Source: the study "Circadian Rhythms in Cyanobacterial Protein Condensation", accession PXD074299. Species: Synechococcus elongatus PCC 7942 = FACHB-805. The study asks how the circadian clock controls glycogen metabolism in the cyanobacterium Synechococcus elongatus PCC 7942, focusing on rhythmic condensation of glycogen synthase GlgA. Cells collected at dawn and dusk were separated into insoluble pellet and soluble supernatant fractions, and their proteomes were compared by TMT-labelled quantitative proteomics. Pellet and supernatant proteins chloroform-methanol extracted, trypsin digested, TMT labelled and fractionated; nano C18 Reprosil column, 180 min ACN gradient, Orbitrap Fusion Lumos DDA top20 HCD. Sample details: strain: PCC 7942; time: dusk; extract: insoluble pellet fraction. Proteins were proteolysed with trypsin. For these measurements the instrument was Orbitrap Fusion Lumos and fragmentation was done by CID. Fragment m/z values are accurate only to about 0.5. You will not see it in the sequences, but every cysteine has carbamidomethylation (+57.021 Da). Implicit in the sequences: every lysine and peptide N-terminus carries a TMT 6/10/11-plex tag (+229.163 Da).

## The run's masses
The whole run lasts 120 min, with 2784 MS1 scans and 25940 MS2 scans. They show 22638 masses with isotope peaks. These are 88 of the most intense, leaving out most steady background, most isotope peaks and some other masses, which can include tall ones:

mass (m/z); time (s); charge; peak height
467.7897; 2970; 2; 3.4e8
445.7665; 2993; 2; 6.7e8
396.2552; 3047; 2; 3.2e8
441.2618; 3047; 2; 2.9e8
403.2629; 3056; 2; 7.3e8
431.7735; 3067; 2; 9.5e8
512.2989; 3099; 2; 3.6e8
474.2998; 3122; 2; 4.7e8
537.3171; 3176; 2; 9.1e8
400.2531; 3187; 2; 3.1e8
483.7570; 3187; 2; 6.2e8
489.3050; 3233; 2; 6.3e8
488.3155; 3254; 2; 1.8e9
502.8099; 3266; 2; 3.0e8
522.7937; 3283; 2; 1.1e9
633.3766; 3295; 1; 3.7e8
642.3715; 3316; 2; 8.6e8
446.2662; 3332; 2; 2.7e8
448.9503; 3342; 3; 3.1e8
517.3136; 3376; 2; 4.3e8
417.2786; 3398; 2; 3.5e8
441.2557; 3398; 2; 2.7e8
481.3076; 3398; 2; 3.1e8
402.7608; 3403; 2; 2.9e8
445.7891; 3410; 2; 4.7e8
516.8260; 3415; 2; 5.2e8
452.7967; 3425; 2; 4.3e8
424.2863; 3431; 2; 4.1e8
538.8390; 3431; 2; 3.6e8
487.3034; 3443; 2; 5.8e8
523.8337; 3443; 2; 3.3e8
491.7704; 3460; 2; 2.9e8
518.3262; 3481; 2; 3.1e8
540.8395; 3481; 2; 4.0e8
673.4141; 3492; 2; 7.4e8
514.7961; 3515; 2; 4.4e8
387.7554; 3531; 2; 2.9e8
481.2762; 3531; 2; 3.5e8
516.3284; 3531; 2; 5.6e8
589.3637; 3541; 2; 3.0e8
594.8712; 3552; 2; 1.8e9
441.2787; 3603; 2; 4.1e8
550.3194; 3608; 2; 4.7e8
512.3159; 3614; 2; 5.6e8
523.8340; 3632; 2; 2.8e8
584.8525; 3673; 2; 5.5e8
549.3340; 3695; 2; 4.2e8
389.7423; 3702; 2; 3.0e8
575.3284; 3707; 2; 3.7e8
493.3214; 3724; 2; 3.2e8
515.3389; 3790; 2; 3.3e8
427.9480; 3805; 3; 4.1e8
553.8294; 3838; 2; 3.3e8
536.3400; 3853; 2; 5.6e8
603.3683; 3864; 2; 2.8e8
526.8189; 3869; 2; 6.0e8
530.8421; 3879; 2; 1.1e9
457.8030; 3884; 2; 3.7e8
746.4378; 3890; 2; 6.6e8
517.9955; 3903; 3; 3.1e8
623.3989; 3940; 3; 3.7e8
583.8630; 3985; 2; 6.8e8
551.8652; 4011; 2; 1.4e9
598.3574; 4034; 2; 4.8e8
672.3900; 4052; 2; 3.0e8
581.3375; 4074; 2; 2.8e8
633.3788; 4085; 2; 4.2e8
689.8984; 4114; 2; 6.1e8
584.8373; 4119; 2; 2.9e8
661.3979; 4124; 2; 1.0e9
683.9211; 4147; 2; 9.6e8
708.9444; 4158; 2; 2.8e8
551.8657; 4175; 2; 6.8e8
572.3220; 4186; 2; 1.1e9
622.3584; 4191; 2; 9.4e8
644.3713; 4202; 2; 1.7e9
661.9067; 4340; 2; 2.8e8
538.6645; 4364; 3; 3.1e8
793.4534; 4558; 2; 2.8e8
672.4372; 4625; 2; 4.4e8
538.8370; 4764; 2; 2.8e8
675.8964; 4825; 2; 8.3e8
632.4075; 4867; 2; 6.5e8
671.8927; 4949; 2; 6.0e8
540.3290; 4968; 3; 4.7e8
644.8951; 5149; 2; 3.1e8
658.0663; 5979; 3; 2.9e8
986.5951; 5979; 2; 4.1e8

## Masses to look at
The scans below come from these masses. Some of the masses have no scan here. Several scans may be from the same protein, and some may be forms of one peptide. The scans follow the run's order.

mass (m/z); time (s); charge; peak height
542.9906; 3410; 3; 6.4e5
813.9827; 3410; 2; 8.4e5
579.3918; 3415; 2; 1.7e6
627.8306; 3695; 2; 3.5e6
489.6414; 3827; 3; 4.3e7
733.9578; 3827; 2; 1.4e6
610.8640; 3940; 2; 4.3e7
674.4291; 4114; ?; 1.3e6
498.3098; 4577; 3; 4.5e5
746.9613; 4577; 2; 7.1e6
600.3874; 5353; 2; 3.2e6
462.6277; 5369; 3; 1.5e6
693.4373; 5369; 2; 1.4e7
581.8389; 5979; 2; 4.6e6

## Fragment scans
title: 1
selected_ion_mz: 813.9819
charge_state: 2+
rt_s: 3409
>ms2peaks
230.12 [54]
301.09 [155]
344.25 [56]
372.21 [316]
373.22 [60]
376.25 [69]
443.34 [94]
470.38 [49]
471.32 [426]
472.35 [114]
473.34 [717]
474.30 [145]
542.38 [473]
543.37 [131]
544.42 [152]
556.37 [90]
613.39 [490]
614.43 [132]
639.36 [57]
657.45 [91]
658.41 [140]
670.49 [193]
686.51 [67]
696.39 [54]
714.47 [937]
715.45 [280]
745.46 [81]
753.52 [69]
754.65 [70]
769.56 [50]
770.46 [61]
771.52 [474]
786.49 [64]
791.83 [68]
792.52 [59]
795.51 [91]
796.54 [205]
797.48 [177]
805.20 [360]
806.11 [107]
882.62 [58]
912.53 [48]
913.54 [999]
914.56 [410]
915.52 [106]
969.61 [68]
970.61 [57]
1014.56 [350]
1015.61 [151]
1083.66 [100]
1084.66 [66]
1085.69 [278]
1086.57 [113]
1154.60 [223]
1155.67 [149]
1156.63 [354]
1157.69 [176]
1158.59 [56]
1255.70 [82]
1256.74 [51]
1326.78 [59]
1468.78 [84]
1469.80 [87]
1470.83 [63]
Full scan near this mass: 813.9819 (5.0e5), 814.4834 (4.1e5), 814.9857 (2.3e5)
Interpretation: AAVAATPASNAPK [99%]
Assignments: 913.54 = y7 | 714.47 = b6 | 473.34 = y2 | 613.39 = b5 | 542.38 = b4 | 471.32 = b3 | 914.56 = y7 isotope | 805.20 = precursor-H2O 2+ | 1156.63 = y10 | 1014.56 = y8 | 372.21 = b2 | 715.45 = b6 isotope | 1085.69 = y9 | 1154.60 = b11 | 1157.69 = y10 isotope | 301.09 = b1 | 544.42 = y3 | 1015.61 = y8 isotope | 1155.67 = b11 isotope | 474.30 = y2 isotope | 658.41 = y4 | 614.43 = b5 isotope | 543.37 = b4 isotope | 472.35 = b3 isotope | 1086.57 = y9 isotope | 1083.66 = b10 | 443.34 = a3 | 1255.70 = y11 | 745.46 = y5 | 376.25 = y1 | 969.61 = b9 | 686.51 = a6 | 1084.66 = b10 isotope | 373.22 = b2 isotope | 1326.78 = y12 | 882.62 = b8 | 344.25 = a2 | 696.39 = b6-H2O | 1256.74 = y11 isotope

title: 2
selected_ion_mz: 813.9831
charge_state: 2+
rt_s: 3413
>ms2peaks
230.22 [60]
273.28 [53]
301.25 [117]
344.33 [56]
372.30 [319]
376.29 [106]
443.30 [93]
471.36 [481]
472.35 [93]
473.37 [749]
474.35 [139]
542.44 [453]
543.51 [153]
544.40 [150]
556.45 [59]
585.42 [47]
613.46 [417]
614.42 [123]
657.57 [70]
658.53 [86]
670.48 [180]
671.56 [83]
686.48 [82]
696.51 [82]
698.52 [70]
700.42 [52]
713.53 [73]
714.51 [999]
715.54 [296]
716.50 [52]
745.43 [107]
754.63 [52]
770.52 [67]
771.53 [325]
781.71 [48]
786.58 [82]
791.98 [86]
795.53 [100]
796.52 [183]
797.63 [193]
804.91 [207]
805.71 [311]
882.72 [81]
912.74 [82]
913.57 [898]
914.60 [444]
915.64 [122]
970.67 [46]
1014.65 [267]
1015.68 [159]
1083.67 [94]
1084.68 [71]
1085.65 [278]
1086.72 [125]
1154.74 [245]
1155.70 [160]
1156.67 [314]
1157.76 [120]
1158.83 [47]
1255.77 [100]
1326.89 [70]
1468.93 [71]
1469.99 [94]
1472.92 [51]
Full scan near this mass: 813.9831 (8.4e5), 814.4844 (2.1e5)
Same precursor as scan 1 and at about the same time. Recurring here: scan 1's y4, y5, y7, y8, y9, y10, y11 and y12.
Interpretation: AAVAATPASNAPK [99%]
Assignments: 714.51 = b6 | 913.57 = y7 | 473.37 = y2 | 471.36 = b3 | 542.44 = b4 | 914.60 = y7 isotope | 613.46 = b5 | 372.30 = b2 | 1156.67 = y10 | 715.54 = b6 isotope | 1085.65 = y9 | 1014.65 = y8 | 1154.74 = b11 | 804.91 = precursor-H2O 2+ | 1155.70 = b11 isotope | 1015.68 = y8 isotope | 544.40 = y3 | 474.35 = y2 isotope | 1086.72 = y9 isotope | 614.42 = b5 isotope | 1157.76 = y10 isotope | 301.25 = b1 | 745.43 = y5 | 376.29 = y1 | 1255.77 = y11 | 1083.67 = b10 | 472.35 = b3 isotope | 443.30 = a3 | 658.53 = y4 | 686.48 = a6 | 696.51 = b6-H2O | 882.72 = b8 | 1084.68 = b10 isotope | 1326.89 = y12 | 344.33 = a2 | 273.28 = a1 | 585.42 = a5

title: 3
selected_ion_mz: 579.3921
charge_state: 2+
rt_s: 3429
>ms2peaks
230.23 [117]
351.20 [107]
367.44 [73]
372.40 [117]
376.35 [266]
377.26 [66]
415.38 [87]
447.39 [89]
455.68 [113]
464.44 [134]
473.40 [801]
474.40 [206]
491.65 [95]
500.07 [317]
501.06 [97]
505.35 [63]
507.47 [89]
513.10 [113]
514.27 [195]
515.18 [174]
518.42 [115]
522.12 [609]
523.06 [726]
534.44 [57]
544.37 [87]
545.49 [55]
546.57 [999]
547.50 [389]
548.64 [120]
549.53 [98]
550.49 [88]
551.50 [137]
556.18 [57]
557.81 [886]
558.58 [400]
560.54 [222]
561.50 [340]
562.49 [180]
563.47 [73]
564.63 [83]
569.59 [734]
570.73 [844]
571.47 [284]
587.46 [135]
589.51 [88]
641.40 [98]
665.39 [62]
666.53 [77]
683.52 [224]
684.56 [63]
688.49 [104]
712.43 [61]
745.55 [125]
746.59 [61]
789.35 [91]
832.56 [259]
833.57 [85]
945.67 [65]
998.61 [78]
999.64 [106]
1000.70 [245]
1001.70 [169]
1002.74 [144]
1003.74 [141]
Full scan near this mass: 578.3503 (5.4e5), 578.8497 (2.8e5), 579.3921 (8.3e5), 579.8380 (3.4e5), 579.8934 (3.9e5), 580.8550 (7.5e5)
Interpretation: no reliable match

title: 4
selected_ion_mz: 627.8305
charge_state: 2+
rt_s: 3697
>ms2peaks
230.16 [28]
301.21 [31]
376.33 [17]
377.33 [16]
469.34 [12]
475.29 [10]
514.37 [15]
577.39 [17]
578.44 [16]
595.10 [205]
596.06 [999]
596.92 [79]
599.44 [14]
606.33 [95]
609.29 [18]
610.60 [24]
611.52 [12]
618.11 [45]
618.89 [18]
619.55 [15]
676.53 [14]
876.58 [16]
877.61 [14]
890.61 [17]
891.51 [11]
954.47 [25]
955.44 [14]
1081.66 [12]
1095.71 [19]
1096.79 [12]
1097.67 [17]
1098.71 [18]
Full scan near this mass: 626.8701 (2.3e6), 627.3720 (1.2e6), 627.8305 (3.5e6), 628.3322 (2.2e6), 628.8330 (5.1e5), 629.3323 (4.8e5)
Interpretation: APVM(ox)MAAYR [50%]; else APVMM(ox)AAYR [35%]
Assignments (best match): 301.21 = b1 | 954.47 = y8 | 955.44 = y8 isotope

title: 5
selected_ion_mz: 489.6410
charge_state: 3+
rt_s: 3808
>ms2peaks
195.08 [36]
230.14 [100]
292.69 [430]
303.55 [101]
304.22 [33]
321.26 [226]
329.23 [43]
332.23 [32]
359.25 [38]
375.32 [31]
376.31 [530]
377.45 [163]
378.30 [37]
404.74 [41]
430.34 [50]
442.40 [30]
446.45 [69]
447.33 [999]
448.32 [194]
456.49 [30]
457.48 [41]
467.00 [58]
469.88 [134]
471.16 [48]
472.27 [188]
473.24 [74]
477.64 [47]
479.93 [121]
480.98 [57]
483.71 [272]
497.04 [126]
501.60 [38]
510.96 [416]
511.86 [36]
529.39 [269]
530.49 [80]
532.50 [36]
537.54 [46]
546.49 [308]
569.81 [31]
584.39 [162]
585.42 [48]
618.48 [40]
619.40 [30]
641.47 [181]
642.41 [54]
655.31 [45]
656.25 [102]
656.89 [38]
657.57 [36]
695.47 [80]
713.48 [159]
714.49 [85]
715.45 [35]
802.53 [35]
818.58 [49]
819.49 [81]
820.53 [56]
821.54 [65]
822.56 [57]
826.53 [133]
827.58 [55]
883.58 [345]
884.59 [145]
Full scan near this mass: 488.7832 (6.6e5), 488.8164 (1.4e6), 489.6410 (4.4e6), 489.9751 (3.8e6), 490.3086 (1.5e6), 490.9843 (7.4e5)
Interpretation: VTVPSLGHAK [99%]
Assignments: 447.33 = y2 | 376.31 = y1 | 292.69 = y3 2+ | 510.96 = b8 2+ | 883.58 = b7 | 546.49 = b9 2+ | 483.71 = precursor-H2O 3+ | 529.39 = b3 | 321.26 = y4 2+ | 448.32 = y2 isotope | 641.47 = y4 | 377.45 = y1 isotope | 584.39 = y3 | 713.48 = b5 | 884.59 = b7 isotope | 469.88 = y7 2+ | 826.53 = b6 | 714.49 = b5 isotope | 530.49 = b3 isotope | 695.47 = b5-H2O | 827.58 = b6 isotope | 642.41 = y4 isotope | 585.42 = y3 isotope | 329.23 = b1 | 359.25 = y1-NH3 | 442.40 = b7 2+

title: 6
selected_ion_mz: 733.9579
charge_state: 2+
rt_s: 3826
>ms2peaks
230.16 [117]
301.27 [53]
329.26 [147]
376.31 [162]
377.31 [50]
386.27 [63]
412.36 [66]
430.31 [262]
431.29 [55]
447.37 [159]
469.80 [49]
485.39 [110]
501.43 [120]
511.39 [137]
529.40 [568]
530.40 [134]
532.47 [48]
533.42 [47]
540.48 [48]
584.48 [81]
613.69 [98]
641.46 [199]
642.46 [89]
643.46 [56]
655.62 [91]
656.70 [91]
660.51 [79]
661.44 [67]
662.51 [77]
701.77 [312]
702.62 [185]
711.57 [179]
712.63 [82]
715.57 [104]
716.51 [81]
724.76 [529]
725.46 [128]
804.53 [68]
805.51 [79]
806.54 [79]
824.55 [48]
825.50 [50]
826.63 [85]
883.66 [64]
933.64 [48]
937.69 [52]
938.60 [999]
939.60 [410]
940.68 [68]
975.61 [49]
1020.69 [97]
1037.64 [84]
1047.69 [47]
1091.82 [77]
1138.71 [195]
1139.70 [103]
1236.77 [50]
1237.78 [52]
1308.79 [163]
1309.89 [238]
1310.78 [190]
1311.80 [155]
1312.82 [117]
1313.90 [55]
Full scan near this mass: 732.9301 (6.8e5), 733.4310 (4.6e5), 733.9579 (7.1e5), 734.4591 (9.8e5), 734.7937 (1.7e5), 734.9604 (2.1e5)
The same neutral mass as scan 5, at another charge and at about the same time. Shared peaks include scan 5's b3, b6, b7, y1, y2, y3, y4 and y7 2+.
Interpretation: VTVPSLGHAK [99%]
Assignments: 938.60 = y7 | 529.40 = b3 | 724.76 = precursor-H2O 2+ | 939.60 = y7 isotope | 430.31 = b2 | 641.46 = y4 | 1138.71 = y9 | 376.31 = y1 | 447.37 = y2 | 329.26 = b1 | 511.39 = b3-H2O | 530.40 = b3 isotope | 501.43 = a3 | 1139.70 = y9 isotope | 1020.69 = b8 | 642.46 = y4 isotope | 826.63 = b6 | 1037.64 = y8 | 584.48 = y3 | 1091.82 = b9 | 412.36 = b2-H2O | 883.66 = b7 | 431.29 = b2 isotope | 301.27 = a1 | 377.31 = y1 isotope | 469.80 = y7 2+ | 824.55 = y6-NH3

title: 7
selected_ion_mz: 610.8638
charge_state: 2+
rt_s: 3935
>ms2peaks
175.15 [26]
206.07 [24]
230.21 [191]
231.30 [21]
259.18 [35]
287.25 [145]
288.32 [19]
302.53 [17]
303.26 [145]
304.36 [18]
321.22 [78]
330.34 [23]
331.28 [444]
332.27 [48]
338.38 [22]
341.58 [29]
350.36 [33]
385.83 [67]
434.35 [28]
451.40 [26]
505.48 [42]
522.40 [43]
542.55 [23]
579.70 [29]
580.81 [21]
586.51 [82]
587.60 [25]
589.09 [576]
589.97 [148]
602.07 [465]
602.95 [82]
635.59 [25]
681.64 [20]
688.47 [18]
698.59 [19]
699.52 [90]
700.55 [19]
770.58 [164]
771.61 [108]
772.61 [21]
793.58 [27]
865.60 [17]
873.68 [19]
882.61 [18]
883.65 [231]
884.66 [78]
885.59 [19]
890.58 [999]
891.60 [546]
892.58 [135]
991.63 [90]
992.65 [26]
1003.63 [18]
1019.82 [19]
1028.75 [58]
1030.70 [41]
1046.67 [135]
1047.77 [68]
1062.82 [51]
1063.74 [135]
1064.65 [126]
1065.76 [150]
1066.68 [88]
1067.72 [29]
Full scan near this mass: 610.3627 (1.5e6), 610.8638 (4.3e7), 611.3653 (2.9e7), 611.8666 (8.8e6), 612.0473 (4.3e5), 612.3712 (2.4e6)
Interpretation: TPGTIALYR [99%]
Assignments: 890.58 = y8 | 891.60 = y8 isotope | 602.07 = precursor-H2O 2+ | 331.28 = b1 | 883.65 = b7 | 770.58 = b6 | 303.26 = a1 | 1046.67 = b8 | 699.52 = b5 | 586.51 = b4 | 884.66 = b7 isotope | 321.22 = y2-NH3 | 1047.77 = b8 isotope | 1028.75 = b8-H2O | 522.40 = y4 | 434.35 = y3-NH3 | 793.58 = y7 | 175.15 = y1 | 451.40 = y3 | 587.60 = b4 isotope | 635.59 = y5 | 338.38 = y2 | 700.55 = b5 isotope | 865.60 = b7-H2O

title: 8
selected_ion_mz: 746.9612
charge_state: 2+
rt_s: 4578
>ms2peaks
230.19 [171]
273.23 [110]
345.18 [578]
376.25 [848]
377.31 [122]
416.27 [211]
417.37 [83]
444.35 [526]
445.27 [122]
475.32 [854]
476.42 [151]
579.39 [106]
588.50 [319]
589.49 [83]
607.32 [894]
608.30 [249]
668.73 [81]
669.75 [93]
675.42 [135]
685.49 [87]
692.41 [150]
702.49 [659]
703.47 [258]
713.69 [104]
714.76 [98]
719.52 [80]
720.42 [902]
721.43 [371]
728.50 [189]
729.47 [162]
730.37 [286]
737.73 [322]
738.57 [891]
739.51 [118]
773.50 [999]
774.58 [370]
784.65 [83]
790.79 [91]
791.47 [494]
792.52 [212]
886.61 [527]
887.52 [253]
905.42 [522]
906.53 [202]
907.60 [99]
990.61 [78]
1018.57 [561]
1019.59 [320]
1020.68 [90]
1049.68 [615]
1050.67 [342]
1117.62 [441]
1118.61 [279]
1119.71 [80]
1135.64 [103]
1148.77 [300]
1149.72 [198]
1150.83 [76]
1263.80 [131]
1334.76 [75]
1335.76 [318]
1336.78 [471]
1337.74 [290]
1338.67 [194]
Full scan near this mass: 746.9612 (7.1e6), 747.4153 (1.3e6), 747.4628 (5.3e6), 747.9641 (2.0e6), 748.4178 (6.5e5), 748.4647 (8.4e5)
Interpretation: DVYIANIVK [99%]
Assignments: 773.50 = y5 | 720.42 = b4 | 607.32 = b3 | 475.32 = y2 | 376.25 = y1 | 702.49 = y4 | 1049.68 = y7 | 345.18 = b1 | 1018.57 = b7 | 886.61 = y6 | 444.35 = b2 | 905.42 = b6 | 791.47 = b5 | 1117.62 = b8 | 721.43 = b4 isotope | 774.58 = y5 isotope | 1050.67 = y7 isotope | 737.73 = precursor-H2O 2+ | 1019.59 = b7 isotope | 588.50 = y3 | 1148.77 = y8 | 1118.61 = b8 isotope | 703.47 = y4 isotope | 608.30 = b3 isotope | 792.52 = b5 isotope | 416.27 = a2 | 906.53 = b6 isotope | 1149.72 = y8 isotope | 476.42 = y2 isotope | 692.41 = a4 | 377.31 = y1 isotope | 445.27 = b2 isotope | 579.39 = a3 | 685.49 = y4-NH3 | 589.49 = y3 isotope | 990.61 = a7

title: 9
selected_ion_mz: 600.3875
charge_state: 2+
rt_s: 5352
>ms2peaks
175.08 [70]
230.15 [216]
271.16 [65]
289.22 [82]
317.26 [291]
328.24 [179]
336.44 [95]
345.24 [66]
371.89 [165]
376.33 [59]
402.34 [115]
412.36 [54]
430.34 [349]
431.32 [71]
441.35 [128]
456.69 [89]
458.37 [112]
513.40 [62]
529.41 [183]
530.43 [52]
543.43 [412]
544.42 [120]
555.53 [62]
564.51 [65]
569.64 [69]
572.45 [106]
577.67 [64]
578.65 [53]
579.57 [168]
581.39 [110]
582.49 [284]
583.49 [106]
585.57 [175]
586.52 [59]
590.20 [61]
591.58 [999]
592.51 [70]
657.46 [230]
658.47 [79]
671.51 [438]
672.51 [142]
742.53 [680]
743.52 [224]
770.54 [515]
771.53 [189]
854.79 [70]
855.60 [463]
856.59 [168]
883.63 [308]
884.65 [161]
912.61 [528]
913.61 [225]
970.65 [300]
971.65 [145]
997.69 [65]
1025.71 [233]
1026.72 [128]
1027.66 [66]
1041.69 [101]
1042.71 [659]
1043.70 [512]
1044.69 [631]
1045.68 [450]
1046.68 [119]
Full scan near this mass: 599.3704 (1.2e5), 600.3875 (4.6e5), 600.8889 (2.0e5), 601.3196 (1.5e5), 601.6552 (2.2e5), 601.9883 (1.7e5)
Interpretation: SILQALGLR [99%]
Assignments: 591.58 = precursor-H2O 2+ | 742.53 = b5 | 912.61 = b7 | 770.54 = y7 | 855.60 = b6 | 671.51 = b4 | 543.43 = b3 | 430.34 = b2 | 883.63 = y8 | 317.26 = b1 | 1025.71 = b8 | 657.46 = y6 | 913.61 = b7 isotope | 743.52 = b5 isotope | 771.53 = y7 isotope | 529.41 = y5 | 328.24 = y3-NH3 | 856.59 = b6 isotope | 884.65 = y8 isotope | 672.51 = b4 isotope | 1026.72 = b8 isotope | 441.35 = y4-NH3 | 544.42 = b3 isotope | 402.34 = a2 | 458.37 = y4 | 289.22 = a1 | 658.47 = y6 isotope | 431.32 = b2 isotope | 175.08 = y1 | 345.24 = y3 | 997.69 = a8 | 271.16 = y2-NH3 | 412.36 = b2-H2O | 530.43 = y5 isotope

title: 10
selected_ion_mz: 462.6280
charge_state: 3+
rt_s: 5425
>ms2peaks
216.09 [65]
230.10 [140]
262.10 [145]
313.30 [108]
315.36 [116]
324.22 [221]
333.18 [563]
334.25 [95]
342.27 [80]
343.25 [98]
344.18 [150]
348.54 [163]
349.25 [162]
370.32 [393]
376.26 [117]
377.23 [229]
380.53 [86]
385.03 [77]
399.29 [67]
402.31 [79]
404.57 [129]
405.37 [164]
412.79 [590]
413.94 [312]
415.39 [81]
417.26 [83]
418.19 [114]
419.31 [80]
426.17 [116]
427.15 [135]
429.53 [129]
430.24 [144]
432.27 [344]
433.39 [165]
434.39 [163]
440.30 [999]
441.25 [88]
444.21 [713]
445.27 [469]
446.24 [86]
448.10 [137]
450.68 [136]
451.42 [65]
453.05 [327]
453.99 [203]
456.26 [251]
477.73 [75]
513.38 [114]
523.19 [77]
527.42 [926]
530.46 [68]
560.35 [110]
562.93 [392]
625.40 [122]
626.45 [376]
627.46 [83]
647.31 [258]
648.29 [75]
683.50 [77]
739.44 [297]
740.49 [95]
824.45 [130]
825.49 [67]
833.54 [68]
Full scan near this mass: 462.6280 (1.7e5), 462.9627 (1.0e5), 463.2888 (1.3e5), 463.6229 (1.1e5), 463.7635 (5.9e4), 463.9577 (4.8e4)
Interpretation: IVALISQVASR [99%]
Assignments: 527.42 = b8 2+ | 333.18 = y3 | 370.32 = b5 2+ | 562.93 = b9 2+ | 626.45 = b4 | 432.27 = y4 | 739.44 = b5 | 647.31 = y6 | 324.22 = y6 2+ | 262.10 = y2 | 513.38 = b3 | 560.35 = y5 | 343.25 = b1 | 740.49 = b5 isotope | 627.46 = b4 isotope | 648.29 = y6 isotope | 477.73 = b7 2+

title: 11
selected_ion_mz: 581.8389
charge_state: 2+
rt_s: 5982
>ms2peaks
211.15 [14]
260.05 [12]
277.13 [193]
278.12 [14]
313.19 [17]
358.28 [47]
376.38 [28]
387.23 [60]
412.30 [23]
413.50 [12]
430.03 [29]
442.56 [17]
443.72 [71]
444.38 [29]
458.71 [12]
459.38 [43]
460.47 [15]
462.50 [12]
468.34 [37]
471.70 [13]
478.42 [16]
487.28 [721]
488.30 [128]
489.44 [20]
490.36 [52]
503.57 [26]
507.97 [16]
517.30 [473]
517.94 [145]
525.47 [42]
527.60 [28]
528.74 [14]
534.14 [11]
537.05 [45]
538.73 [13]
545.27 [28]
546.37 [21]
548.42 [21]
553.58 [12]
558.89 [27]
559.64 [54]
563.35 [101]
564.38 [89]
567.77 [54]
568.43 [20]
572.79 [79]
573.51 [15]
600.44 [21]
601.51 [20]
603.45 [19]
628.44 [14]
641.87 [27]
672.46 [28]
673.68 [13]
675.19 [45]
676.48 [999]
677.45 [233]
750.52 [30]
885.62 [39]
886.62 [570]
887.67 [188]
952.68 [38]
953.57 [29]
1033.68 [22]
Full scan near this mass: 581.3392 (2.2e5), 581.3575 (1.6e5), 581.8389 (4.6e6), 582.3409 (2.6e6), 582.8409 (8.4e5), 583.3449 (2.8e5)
Interpretation: unknown

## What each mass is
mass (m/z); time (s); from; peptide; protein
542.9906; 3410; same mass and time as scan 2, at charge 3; AAVAATPASNAPK; Methyl-accepting chemotaxis sensory transducer (Q31PH4)
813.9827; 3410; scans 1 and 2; AAVAATPASNAPK; Methyl-accepting chemotaxis sensory transducer (Q31PH4)
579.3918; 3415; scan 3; unassigned; -
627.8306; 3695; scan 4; APVM(ox)MAAYR (site uncertain); ispG
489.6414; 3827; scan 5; VTVPSLGHAK; ispG
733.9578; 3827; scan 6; VTVPSLGHAK; ispG
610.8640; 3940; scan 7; TPGTIALYR; ispG
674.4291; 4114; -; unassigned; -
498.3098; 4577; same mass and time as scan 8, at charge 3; DVYIANIVK; Type-4 uracil-DNA glycosylase (Q31K46)
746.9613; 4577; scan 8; DVYIANIVK; Type-4 uracil-DNA glycosylase (Q31K46)
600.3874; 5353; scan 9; SILQALGLR; ispG
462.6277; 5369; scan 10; IVALISQVASR; Methyl-accepting chemotaxis sensory transducer (Q31PH4)
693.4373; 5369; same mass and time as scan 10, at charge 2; IVALISQVASR; Methyl-accepting chemotaxis sensory transducer (Q31PH4)
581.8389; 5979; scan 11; unassigned; -

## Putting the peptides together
- Scans 1, 2 and 10: 2 peptides of Methyl-accepting chemotaxis sensory transducer (Synpcc7942_1015, Q31PH4). These scans cover residues 353-365 and 664-674 of its 839 residues.
- Scans 4, 5, 6, 7 and 9: 4 peptides of 4-hydroxy-3-methylbut-2-en-1-yl diphosphate synthase (ferredoxin) (ispG, Q31QC4). These scans cover residues 72-81, 222-230, 295-303 and 365-373 of its 407 residues.